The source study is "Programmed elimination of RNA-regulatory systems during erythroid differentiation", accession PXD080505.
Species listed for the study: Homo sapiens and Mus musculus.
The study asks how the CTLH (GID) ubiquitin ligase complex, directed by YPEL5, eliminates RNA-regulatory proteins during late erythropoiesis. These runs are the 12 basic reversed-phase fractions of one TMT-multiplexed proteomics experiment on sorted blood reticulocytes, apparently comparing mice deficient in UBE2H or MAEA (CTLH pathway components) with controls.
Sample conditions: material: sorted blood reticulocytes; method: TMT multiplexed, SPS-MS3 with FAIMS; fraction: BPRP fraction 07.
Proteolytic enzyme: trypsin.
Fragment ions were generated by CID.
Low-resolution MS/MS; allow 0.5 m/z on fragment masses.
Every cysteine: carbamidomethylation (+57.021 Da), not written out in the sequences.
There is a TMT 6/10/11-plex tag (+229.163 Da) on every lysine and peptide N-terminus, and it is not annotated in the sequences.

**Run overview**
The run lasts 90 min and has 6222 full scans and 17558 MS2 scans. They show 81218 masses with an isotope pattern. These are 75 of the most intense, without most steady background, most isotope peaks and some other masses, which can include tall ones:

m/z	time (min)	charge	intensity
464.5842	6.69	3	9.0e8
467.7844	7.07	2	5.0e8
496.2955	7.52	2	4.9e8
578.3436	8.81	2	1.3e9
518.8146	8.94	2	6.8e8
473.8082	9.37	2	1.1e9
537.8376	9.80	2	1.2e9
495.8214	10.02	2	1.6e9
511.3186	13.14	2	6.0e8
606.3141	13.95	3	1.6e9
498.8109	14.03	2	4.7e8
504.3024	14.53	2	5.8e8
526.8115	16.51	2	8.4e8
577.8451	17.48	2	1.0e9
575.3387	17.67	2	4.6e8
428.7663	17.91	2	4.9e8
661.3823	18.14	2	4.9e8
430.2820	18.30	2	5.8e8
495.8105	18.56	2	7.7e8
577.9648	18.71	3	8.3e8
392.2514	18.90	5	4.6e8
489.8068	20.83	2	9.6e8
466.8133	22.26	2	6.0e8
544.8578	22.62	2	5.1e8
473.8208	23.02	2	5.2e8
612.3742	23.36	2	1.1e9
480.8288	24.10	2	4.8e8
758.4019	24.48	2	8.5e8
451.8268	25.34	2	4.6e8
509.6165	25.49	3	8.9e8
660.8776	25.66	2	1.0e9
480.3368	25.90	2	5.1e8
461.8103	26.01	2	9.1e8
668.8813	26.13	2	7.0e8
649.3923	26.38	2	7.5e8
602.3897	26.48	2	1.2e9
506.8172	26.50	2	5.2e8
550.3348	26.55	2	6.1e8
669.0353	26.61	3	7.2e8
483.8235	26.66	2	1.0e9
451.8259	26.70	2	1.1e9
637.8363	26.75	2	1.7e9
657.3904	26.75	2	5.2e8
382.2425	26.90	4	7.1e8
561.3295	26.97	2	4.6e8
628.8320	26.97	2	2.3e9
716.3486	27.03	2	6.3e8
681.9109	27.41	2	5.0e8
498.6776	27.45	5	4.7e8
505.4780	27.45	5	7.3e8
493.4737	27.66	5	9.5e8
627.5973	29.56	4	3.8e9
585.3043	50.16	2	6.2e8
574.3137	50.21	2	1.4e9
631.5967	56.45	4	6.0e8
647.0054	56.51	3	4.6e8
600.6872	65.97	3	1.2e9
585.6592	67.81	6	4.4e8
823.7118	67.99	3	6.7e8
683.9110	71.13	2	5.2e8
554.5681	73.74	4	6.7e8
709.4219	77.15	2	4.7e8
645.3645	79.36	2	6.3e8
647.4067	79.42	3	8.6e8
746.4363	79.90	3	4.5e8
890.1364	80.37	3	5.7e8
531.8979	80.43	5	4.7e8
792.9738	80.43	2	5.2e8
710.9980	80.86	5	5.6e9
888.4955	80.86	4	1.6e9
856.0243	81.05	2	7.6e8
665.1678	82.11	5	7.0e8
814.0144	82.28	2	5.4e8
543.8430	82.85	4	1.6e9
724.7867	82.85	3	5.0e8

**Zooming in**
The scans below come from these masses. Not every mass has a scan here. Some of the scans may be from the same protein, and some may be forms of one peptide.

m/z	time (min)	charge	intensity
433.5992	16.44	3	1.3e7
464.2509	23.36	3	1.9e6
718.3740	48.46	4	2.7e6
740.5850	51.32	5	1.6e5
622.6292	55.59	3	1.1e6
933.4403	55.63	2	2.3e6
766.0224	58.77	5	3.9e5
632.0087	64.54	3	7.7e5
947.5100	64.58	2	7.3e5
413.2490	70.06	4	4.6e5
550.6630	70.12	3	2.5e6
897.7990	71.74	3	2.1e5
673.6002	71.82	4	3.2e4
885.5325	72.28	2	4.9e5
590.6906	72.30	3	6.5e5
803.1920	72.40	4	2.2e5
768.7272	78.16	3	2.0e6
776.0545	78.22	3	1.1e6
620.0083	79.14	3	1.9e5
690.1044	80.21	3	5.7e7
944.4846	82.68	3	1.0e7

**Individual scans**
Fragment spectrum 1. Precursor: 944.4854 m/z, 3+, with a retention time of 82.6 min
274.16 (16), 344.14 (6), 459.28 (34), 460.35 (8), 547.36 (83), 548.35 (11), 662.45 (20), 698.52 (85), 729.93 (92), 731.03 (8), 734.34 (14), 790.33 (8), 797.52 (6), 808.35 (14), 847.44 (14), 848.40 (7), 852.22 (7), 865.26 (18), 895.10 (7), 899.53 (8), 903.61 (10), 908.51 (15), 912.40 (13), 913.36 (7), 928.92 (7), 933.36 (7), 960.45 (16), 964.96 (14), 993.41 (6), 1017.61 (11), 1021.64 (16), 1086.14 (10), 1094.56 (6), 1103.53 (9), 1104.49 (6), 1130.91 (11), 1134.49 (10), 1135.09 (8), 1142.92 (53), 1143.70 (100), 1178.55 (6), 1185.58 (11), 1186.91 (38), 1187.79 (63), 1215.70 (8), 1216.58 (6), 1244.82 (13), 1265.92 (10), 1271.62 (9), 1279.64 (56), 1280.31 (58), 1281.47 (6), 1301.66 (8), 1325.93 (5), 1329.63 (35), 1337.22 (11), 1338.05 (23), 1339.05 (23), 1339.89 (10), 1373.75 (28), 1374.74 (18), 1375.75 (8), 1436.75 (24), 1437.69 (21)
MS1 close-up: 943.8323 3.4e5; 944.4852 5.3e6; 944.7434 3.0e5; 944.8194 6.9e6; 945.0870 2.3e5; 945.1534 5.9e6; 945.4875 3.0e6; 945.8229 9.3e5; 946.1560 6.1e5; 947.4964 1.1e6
Candidates:
#1 NDFQLIGIQDGYLSLLQDSGEVR with a sodium ion in place of a proton (+21.982 Da) (unlocalised) | fairly confident
Protein: Eukaryotic translation initiation factor 5A-1 (Eif5a, P63242)
Fragment annotation: 274.16: y2, 547.36: y5, 662.45: y6, 790.33: y7, 903.61: y8, 1103.53: y10, 1436.75: y13, 1244.82: y22^2+, 344.14: b1, 459.28: b2, 734.34: b4, 847.44: b5, 960.45: b6, 1017.61: b7, 698.52: b10^2+, 808.35: b12^2+, 865.26: b13^2+, 964.96: b15^2+, 1021.64: b16^2+, 1142.92: b18^2+, 1279.64: b21^2+, 1329.63: b22^2+, 1186.91: b19^2+ or y21^2+, 548.35: y5 M+1, 848.40: b5 M+1, 1104.49: y10 M+1, 1437.69: y13 M+1

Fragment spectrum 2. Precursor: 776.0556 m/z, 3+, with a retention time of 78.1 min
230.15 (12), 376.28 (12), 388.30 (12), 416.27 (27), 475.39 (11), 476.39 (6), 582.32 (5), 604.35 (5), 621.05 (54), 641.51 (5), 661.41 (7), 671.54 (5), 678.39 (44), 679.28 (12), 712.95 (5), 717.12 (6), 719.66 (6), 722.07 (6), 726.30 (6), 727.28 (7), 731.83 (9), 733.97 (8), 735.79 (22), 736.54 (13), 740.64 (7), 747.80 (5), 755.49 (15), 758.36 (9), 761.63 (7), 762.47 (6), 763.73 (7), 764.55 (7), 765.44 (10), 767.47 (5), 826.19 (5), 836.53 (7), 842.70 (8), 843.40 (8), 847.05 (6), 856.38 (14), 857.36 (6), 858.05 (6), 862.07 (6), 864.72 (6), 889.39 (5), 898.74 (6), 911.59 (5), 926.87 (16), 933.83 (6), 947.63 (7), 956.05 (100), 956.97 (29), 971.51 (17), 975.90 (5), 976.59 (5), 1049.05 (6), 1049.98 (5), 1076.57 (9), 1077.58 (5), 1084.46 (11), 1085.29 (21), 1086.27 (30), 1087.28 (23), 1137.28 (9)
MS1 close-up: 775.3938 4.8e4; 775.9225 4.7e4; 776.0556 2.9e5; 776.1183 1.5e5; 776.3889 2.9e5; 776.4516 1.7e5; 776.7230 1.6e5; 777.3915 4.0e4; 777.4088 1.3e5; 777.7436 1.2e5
Candidates:
#1 WPEVDDDSIEDLGEVK + a sodium ion in place of a proton (+21.982 Da) (site open) | fairly confident
Protein: Density-regulated protein (Denr, Q9CQJ6)
Fragment annotation: 376.28: y1, 475.39: y2, 604.35: y3, 661.41: y4, 911.59: y6, 621.05: y9^2+, 678.39: y10^2+, 735.79: y11^2+, 843.40: y13^2+, 956.05: y15^2+, 416.27: b1, 856.38: b5, 971.51: b6, 862.07: b13^2+, 926.87: b14^2+, 388.30: a1, 857.36: b5 M+1

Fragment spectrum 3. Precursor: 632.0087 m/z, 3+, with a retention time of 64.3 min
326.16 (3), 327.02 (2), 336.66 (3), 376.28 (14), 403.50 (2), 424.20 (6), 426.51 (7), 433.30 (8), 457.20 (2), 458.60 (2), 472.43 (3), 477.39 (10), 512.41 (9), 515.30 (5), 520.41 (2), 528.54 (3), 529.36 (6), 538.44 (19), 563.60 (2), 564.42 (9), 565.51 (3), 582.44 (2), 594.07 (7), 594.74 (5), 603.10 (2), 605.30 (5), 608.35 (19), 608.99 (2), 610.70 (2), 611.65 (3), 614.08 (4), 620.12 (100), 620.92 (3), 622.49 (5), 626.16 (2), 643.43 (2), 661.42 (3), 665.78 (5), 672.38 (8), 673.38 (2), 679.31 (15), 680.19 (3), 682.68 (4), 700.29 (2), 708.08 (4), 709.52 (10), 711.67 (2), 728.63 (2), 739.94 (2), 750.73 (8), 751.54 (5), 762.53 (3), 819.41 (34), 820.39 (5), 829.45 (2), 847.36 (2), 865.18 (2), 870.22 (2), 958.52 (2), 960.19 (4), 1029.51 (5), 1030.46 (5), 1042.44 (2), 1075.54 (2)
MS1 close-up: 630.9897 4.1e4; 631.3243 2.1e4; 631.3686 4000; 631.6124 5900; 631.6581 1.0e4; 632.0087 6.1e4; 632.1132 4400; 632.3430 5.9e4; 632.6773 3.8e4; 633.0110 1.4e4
Candidates:
#1 ENQAFPLWDSTK | confident
Protein: DmX-like protein 1 (Dmxl1, Q6PNC0)
Fragment annotation: 376.28: y1, 477.39: y2, 564.42: y3, 679.31: y4, 1075.54: y7, 538.44: y7^2+, 672.38: b4, 819.41: b5, 1029.51: b7, 515.30: b7^2+, 608.35: b8^2+, 709.52: b10^2+, 565.51: y3 M+1, 673.38: b4 M+1, 680.19: y4 M+1, 820.39: b5 M+1

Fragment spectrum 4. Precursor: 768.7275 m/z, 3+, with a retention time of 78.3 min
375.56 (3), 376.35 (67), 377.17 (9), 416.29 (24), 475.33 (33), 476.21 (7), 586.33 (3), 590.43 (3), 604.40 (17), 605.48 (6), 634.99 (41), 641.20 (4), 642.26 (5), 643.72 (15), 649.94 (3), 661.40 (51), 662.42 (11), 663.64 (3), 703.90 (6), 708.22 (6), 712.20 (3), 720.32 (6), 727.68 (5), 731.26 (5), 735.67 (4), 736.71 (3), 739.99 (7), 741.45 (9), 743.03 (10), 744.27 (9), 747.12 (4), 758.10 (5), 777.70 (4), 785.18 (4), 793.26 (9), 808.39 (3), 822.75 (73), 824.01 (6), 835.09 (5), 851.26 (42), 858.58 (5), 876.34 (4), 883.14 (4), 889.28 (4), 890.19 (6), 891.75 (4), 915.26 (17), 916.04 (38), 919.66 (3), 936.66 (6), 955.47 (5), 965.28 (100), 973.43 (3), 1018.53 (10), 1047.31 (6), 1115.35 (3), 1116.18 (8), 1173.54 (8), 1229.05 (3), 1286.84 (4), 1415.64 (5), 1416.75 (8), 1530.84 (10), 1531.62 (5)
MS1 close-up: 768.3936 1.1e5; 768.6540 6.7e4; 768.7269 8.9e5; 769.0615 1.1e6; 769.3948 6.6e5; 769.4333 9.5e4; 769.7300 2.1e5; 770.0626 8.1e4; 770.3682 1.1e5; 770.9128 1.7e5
Relative to scan 2, the neutral mass is about 21.98 Da lighter. Recurring here: that scan's b1, y1, y2, y3 and y4. Shifted by that mass, divided by the ion's charge: scan 2's b13^2+ to 851.26.
Candidates:
#1 WPEVDDDSIEDLGEVK | confident
Protein: Density-regulated protein (Denr, Q9CQJ6)
Fragment annotation: 376.35: y1, 475.33: y2, 604.40: y3, 661.40: y4, 1018.53: y7, 416.29: b1, 642.26: b3, 741.45: b4, 1173.54: b8, 643.72: b9^2+, 1415.64: b10, 1530.84: b11, 822.75: b12^2+, 851.26: b13^2+, 915.26: b14^2+, 965.28: b15^2+, 586.33: y3-H2O, 634.99: b9-H2O^2+, 377.17: y1 M+1, 476.21: y2 M+1, 605.48: y3 M+1, 662.42: y4 M+1

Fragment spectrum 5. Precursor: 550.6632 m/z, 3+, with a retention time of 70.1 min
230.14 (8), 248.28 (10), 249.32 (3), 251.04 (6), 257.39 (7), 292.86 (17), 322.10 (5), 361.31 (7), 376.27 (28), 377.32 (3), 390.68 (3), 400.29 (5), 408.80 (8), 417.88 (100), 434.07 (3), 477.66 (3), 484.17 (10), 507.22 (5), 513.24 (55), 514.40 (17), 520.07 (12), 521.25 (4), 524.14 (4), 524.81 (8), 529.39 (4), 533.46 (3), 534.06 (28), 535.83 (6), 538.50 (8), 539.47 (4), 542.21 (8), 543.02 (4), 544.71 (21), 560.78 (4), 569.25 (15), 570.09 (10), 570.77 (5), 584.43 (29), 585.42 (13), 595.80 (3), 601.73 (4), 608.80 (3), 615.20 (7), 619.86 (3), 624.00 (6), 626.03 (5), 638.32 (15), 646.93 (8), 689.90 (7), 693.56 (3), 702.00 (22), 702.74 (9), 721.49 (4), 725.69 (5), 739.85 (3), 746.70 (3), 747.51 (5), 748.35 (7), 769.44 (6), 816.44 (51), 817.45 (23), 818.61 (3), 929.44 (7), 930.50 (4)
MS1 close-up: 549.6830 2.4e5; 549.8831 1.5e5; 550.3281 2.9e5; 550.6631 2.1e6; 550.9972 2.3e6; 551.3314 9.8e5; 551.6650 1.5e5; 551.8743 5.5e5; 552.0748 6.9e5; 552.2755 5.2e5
Candidates:
#1 LSALSDLHAHK | fairly confident
Protein: Hemoglobin subunit alpha (Hba, P01942) (or a close relative)
Fragment annotation: 376.27: y1, 513.24: y2, 584.43: y3, 292.86: y3^2+, 721.49: y4, 417.88: y5^2+, 816.44: b6, 408.80: b6^2+, 929.44: b7, 534.06: b8^2+, 569.25: b9^2+, 638.32: b10^2+, 544.71: p-H2O^3+, 377.32: y1 M+1, 514.40: y2 M+1, 585.42: y3 M+1, 817.45: b6 M+1, 930.50: b7 M+1

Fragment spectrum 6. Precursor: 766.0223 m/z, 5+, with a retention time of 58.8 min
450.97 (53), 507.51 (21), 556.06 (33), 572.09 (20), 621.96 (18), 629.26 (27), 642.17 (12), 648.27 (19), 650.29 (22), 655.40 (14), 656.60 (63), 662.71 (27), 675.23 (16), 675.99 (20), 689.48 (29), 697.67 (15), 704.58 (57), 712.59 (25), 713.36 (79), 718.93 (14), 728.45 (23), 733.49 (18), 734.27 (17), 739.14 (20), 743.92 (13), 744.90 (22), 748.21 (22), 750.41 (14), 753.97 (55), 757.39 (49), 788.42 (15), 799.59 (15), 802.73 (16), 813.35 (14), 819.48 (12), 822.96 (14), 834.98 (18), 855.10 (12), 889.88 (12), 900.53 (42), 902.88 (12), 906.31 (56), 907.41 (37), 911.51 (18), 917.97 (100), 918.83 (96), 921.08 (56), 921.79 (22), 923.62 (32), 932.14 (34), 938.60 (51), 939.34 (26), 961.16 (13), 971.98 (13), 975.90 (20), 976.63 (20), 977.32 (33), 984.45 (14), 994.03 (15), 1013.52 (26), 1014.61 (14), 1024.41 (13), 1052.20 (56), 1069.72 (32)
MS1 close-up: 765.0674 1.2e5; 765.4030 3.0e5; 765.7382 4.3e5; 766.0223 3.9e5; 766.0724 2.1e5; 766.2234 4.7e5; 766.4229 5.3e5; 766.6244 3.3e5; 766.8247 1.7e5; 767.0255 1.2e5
Candidates:
#1 SKPELPPGLSPEATTPVTPSRPEGGETGLSK + a sodium ion in place of a proton (+21.982 Da) (site open) | doubtful
Protein: Partner of Y14 and mago (Pym1, Q8CHP5), if the peptide is right
Fragment annotation: 977.32: y8, 921.08: y16^2+, 906.31: y25^3+, 938.60: y26^3+, 900.53: b4, 450.97: b4^2+, 1013.52: b5, 507.51: b5^2+, 556.06: b6^2+, 689.48: b9^2+, 1014.61: b5 M+1

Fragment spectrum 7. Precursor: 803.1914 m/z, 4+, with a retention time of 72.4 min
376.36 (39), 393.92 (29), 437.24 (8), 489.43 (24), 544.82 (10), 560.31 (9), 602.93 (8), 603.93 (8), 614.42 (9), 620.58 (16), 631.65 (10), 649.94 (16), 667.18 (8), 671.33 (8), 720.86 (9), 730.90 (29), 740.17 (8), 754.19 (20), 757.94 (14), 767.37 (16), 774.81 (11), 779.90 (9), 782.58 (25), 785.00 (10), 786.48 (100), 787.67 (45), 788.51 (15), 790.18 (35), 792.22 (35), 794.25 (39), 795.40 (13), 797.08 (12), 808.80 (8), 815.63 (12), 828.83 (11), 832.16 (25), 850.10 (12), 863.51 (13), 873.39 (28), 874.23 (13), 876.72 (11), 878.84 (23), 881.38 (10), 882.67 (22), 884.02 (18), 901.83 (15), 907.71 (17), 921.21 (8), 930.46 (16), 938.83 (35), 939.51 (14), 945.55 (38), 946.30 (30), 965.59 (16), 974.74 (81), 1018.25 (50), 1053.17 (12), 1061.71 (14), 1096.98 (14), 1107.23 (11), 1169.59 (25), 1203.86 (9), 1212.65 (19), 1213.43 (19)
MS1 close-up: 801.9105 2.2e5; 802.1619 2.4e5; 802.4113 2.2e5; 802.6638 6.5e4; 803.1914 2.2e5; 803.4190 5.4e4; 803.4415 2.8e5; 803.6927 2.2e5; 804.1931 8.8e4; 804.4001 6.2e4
Candidates:
#1 NAQAPLSLTESHLATLASSSQSPEAIK | confident
Protein: Dual E2 ubiquitin-conjugating enzyme/E3 ubiquitin-protein ligase BIRC6 (Birc6, O88738)
Fragment annotation: 376.36: y1, 489.43: y2, 560.31: y3, 786.48: y5, 393.92: y5^2+, 774.81: y13^2+, 767.37: y20^3+, 614.42: b4, 740.17: b12^2+, 832.16: b14^2+, 882.67: b15^2+, 938.83: b16^2+, 974.74: b17^2+, 1018.25: b18^2+, 1061.71: b19^2+, 1212.65: b22^2+, 873.39: y6 or b15-H2O^2+, 787.67: y5 M+1

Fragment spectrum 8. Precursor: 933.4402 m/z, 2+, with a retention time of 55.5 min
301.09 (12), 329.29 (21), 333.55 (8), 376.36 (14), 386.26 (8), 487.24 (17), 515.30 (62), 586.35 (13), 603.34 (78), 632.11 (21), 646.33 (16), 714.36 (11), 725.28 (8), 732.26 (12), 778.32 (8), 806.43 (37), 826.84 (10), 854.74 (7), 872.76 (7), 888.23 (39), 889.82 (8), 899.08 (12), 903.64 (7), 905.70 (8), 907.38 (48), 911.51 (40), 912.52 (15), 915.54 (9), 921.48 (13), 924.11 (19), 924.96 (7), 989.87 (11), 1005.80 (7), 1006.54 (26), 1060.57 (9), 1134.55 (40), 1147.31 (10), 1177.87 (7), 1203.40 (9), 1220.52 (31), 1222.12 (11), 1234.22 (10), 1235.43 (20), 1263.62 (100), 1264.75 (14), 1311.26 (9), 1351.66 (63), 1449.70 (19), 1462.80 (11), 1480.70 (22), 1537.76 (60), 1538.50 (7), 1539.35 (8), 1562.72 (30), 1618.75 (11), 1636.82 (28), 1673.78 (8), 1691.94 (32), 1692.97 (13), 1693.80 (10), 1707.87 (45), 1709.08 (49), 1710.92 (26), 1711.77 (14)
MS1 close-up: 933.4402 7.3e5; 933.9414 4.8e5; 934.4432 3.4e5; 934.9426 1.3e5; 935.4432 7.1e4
Candidates:
#1 VGEMCEAQEWIER | confident
Protein: Protein mono-ADP-ribosyltransferase PARP9 (Parp9, Q8CAS9)
Fragment annotation: 603.34: y4, 1060.57: y8, 1220.52: y9, 1351.66: y10, 1480.70: y11, 1537.76: y12, 329.29: b1, 386.26: b2, 515.30: b3, 646.33: b4, 806.43: b5, 1006.54: b7, 1134.55: b8, 1263.62: b9, 1449.70: b10, 1562.72: b11, 1691.94: b12, 586.35: y4-NH3, 714.36: y5-H2O, 1673.78: b12-H2O, 487.24: a3, 778.32: a5, 1264.75: b9 M+1, 1692.97: b12 M+1

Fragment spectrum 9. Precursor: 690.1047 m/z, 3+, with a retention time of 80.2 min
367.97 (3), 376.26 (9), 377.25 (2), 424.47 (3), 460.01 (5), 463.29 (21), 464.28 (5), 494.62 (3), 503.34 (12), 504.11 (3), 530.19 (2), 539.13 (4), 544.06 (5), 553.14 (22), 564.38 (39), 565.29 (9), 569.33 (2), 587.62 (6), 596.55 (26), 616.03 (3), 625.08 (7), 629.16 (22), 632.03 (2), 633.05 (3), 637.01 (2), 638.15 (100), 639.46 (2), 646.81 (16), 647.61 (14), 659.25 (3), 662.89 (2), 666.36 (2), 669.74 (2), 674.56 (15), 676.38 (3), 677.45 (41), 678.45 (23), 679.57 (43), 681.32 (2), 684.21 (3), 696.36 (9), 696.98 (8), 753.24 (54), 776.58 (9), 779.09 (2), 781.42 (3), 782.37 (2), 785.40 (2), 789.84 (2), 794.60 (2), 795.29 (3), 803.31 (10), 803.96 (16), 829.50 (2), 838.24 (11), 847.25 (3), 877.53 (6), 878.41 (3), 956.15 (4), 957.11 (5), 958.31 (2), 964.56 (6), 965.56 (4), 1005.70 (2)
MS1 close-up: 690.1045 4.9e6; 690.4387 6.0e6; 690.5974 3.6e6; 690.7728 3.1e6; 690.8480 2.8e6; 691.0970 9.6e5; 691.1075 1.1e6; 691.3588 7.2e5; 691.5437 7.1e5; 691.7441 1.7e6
Candidates:
#1 KFLASVSTVLTSK | tentative
#2 KFIASVSTVLTSK | tentative
Protein: Hemoglobin subunit alpha (Hba, P01942) (or a close relative)
Fragment annotation under the best match: 376.26: y1, 463.29: y2, 564.38: y3, 677.45: y4, 776.58: y5, 877.53: y6, 964.56: y7, 1005.70: b5, 503.34: b5^2+, 553.14: b6^2+, 596.55: b7^2+, 646.81: b8^2+, 696.36: b9^2+, 753.24: b10^2+, 803.96: b11^2+, 847.25: b12^2+, 638.15: b8-H2O^2+, 838.24: b12-H2O^2+, 377.25: y1 M+1, 464.28: y2 M+1, 565.29: y3 M+1, 678.45: y4 M+1, 878.41: y6 M+1, 965.56: y7 M+1

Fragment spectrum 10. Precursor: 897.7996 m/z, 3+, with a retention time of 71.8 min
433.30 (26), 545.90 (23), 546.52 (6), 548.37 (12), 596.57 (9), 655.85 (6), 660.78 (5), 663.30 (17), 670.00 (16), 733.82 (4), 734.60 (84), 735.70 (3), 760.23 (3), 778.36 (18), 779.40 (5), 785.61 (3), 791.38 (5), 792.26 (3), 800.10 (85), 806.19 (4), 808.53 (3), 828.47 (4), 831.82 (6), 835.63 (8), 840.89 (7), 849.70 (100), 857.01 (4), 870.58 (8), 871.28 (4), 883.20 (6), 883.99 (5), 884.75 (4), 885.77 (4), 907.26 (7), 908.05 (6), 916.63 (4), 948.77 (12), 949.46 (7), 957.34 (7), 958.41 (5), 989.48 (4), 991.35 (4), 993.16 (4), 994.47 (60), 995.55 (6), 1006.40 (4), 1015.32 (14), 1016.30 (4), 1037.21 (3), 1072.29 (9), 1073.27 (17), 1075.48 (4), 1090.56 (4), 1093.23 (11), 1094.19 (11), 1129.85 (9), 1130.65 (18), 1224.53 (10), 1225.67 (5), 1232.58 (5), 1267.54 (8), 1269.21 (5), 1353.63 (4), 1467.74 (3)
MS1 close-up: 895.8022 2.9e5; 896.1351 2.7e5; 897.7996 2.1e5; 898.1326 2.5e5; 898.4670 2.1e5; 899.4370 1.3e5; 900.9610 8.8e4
Candidates:
#1 KLQFDTFEMVSEDDDGK | confident
Protein: Dual E2 ubiquitin-conjugating enzyme/E3 ubiquitin-protein ligase BIRC6 (Birc6, O88738)
Fragment annotation: 433.30: y2, 548.37: y3, 663.30: y4, 778.36: y5, 994.47: y7, 1224.53: y9, 1353.63: y10, 828.47: b3, 1090.56: b5, 545.90: b5^2+, 596.57: b6^2+, 670.00: b7^2+, 1467.74: b8, 734.60: b8^2+, 800.10: b9^2+, 849.70: b10^2+, 1015.32: b13^2+, 1072.29: b14^2+, 1129.85: b15^2+, 1075.48: y8-H2O, 948.77: b12-H2O^2+, 779.40: y5 M+1, 995.55: y7 M+1, 1225.67: y9 M+1

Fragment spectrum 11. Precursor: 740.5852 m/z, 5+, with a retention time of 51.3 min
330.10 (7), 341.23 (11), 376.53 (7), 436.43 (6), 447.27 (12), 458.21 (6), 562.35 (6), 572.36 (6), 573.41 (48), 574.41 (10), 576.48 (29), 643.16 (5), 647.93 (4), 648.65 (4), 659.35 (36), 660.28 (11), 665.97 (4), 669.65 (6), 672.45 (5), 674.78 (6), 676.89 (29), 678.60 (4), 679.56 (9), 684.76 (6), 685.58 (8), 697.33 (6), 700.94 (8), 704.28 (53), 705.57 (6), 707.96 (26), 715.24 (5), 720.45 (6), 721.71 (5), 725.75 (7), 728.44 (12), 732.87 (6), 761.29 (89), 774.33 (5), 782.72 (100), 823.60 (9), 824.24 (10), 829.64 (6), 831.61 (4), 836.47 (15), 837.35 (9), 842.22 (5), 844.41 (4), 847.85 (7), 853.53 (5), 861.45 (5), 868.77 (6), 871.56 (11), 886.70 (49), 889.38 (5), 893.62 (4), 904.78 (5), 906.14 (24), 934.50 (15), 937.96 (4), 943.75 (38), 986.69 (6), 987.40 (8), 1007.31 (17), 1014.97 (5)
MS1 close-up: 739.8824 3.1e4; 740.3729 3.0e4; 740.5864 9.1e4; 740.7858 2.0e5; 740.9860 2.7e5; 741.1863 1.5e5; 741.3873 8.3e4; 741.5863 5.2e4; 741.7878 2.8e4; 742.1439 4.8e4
Candidates: none found

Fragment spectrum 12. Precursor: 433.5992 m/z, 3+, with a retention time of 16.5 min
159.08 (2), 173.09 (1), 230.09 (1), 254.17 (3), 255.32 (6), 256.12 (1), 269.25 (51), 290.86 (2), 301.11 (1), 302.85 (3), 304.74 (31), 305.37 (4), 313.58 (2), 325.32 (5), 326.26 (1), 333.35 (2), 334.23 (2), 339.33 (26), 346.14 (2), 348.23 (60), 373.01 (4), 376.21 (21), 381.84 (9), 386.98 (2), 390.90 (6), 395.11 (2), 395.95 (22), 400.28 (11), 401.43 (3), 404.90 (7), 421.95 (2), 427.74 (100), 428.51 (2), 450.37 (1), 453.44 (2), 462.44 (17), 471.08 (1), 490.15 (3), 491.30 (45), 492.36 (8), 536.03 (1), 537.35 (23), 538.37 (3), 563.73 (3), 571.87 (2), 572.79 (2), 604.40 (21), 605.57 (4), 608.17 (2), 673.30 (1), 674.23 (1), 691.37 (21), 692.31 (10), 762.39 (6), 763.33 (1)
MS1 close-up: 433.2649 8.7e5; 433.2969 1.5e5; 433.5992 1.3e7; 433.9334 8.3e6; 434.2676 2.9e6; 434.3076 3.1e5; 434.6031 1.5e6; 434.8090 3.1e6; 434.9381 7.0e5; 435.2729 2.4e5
Candidates:
#1 AVHASLDK | confident
Protein: Hemoglobin subunit alpha (Hba, P01942) (or a close relative)
Fragment annotation: 376.21: y1, 491.30: y2, 604.40: y3, 302.85: y3^2+, 691.37: y4, 762.39: y5, 381.84: y5^2+, 400.28: b2, 537.35: b3, 269.25: b3^2+, 304.74: b4^2+, 348.23: b5^2+, 404.90: b6^2+, 462.44: b7^2+, 339.33: b5-H2O^2+, 395.95: b6-H2O^2+, 427.74: p-H2O^3+, 401.43: b2 M+1, 492.36: y2 M+1, 538.37: b3 M+1, 605.57: y3 M+1, 692.31: y4 M+1, 763.33: y5 M+1

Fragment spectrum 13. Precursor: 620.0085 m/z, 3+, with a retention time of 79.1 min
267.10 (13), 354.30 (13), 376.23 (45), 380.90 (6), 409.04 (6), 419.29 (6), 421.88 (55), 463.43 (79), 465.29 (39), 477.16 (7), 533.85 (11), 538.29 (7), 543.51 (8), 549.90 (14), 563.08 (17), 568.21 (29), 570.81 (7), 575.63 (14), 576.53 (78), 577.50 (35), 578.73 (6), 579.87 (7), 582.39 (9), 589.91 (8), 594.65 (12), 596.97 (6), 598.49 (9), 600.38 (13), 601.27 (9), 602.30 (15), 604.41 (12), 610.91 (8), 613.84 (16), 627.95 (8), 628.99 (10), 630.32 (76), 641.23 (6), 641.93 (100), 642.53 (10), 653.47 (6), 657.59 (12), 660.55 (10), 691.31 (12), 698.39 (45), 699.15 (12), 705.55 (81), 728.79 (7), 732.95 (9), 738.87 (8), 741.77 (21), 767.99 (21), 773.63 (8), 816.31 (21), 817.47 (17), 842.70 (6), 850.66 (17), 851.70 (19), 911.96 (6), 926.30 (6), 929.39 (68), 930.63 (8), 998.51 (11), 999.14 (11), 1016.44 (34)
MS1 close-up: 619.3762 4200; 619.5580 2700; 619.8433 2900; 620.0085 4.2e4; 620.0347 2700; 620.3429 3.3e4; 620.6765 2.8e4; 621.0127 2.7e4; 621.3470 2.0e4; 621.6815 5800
Candidates:
#1 DGLDWLSHELSK | confident
Protein: ADP-ribosylation factor 5 (Arf5, P84084)
Fragment annotation: 376.23: y1, 463.43: y2, 576.53: y3, 705.55: y4, 421.88: y5^2+, 728.79: y10^2+, 630.32: b4, 816.31: b5, 1016.44: b7, 641.93: b9^2+, 698.39: b10^2+, 741.77: b11^2+, 998.51: b7-H2O, 568.21: b8-H2O^2+, 732.95: b11-H2O^2+, 602.30: a4, 465.29: y6^2+ or b6^2+, 929.39: y6 or b6

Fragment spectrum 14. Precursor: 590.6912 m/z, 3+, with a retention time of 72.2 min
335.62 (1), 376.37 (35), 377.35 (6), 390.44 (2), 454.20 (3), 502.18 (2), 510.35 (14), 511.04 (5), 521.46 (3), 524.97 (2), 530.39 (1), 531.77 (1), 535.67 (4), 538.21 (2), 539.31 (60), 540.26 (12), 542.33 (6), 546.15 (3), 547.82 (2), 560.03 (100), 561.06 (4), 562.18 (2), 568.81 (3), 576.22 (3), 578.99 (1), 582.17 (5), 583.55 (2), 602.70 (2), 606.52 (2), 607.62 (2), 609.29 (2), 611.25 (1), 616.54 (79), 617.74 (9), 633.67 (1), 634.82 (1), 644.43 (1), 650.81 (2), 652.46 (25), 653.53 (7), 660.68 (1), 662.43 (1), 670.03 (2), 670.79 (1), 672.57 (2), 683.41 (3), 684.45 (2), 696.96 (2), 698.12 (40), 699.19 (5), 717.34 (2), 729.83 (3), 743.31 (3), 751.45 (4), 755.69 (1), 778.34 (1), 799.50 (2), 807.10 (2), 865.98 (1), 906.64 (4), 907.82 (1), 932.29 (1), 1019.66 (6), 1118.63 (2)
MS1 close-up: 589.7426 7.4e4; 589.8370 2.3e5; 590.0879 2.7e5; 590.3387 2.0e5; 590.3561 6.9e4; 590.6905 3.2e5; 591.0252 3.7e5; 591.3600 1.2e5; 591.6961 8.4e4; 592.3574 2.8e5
Candidates:
#1 NVVSGGYLVLYK | confident
Protein: Dual E2 ubiquitin-conjugating enzyme/E3 ubiquitin-protein ligase BIRC6 (Birc6, O88738)
Fragment annotation: 376.37: y1, 539.31: y2, 652.46: y3, 751.45: y4, 542.33: b3, 743.31: b6, 906.64: b7, 1019.66: b8, 510.35: b8^2+, 560.03: b9^2+, 616.54: b10^2+, 698.12: b11^2+, 521.46: y2-H2O, 377.35: y1 M+1, 540.26: y2 M+1, 653.53: y3 M+1, 907.82: b7 M+1

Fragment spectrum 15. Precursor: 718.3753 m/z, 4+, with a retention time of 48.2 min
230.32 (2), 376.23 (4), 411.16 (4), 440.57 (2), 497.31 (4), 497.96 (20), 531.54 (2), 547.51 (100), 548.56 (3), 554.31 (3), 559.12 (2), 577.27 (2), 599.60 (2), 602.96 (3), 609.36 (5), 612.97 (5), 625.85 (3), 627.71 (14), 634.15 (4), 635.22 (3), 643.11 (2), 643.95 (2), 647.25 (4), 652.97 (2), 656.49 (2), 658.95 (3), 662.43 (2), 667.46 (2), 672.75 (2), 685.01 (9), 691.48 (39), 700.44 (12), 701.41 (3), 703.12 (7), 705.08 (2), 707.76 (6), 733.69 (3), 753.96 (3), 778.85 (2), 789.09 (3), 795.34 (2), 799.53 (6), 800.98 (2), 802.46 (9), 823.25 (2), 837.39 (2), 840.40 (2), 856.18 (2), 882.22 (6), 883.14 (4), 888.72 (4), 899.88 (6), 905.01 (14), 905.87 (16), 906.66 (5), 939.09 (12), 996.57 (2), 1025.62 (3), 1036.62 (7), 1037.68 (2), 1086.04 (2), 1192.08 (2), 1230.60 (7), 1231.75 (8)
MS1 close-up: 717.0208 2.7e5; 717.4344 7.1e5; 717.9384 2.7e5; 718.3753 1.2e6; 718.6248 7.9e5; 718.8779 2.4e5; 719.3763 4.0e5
Candidates: unassigned

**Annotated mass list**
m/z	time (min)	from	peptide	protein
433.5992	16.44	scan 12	AVHASLDK	Hba (or a close relative)
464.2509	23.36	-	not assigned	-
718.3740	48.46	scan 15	not assigned	-
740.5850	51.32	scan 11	not assigned	-
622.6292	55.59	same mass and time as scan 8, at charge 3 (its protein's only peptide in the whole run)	VGEMCEAQEWIER	Parp9 (rests on one peptide)
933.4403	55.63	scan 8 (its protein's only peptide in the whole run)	VGEMCEAQEWIER	Parp9 (rests on one peptide)
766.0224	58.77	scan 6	SKPELPPGLSPEATTPVTPSRPEGGETGLSK, carrying a sodium ion in place of a proton (+21.982 Da) at an undetermined site (only a guess)	Pym1, if the peptide is right
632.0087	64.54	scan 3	ENQAFPLWDSTK	Dmxl1
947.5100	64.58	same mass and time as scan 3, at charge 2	ENQAFPLWDSTK	Dmxl1
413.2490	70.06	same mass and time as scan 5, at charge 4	LSALSDLHAHK	Hba (or a close relative)
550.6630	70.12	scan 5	LSALSDLHAHK	Hba (or a close relative)
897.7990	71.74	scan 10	KLQFDTFEMVSEDDDGK	Birc6
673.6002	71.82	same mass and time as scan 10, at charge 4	KLQFDTFEMVSEDDDGK	Birc6
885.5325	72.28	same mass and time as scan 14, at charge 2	NVVSGGYLVLYK	Birc6
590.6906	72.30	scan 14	NVVSGGYLVLYK	Birc6
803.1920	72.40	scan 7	NAQAPLSLTESHLATLASSSQSPEAIK	Birc6
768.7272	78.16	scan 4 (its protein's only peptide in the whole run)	WPEVDDDSIEDLGEVK	Denr (rests on one peptide)
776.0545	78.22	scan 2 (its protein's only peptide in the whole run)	WPEVDDDSIEDLGEVK with a sodium ion in place of a proton (+21.982 Da); the site is not settled	Denr (rests on one peptide)
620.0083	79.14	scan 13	DGLDWLSHELSK	Arf5
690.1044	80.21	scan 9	KFLASVSTVLTSK (I or L uncertain)	Hba (or a close relative)
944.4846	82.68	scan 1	NDFQLIGIQDGYLSLLQDSGEVR, carrying a sodium ion in place of a proton (+21.982 Da) at an undetermined site	Eif5a

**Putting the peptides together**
- Scans 5, 9 and 12: 3 peptides of Hemoglobin subunit alpha (Hba, P01942). These scans cover residues 81-91 and 121-140 of its 142 residues. Each could also come from a close relative.
- Scans 7, 10 and 14: 3 peptides of Dual E2 ubiquitin-conjugating enzyme/E3 ubiquitin-protein ligase BIRC6 (Birc6, O88738). These scans cover residues 822-833, 3621-3647 and 4559-4575 of its 4882 residues.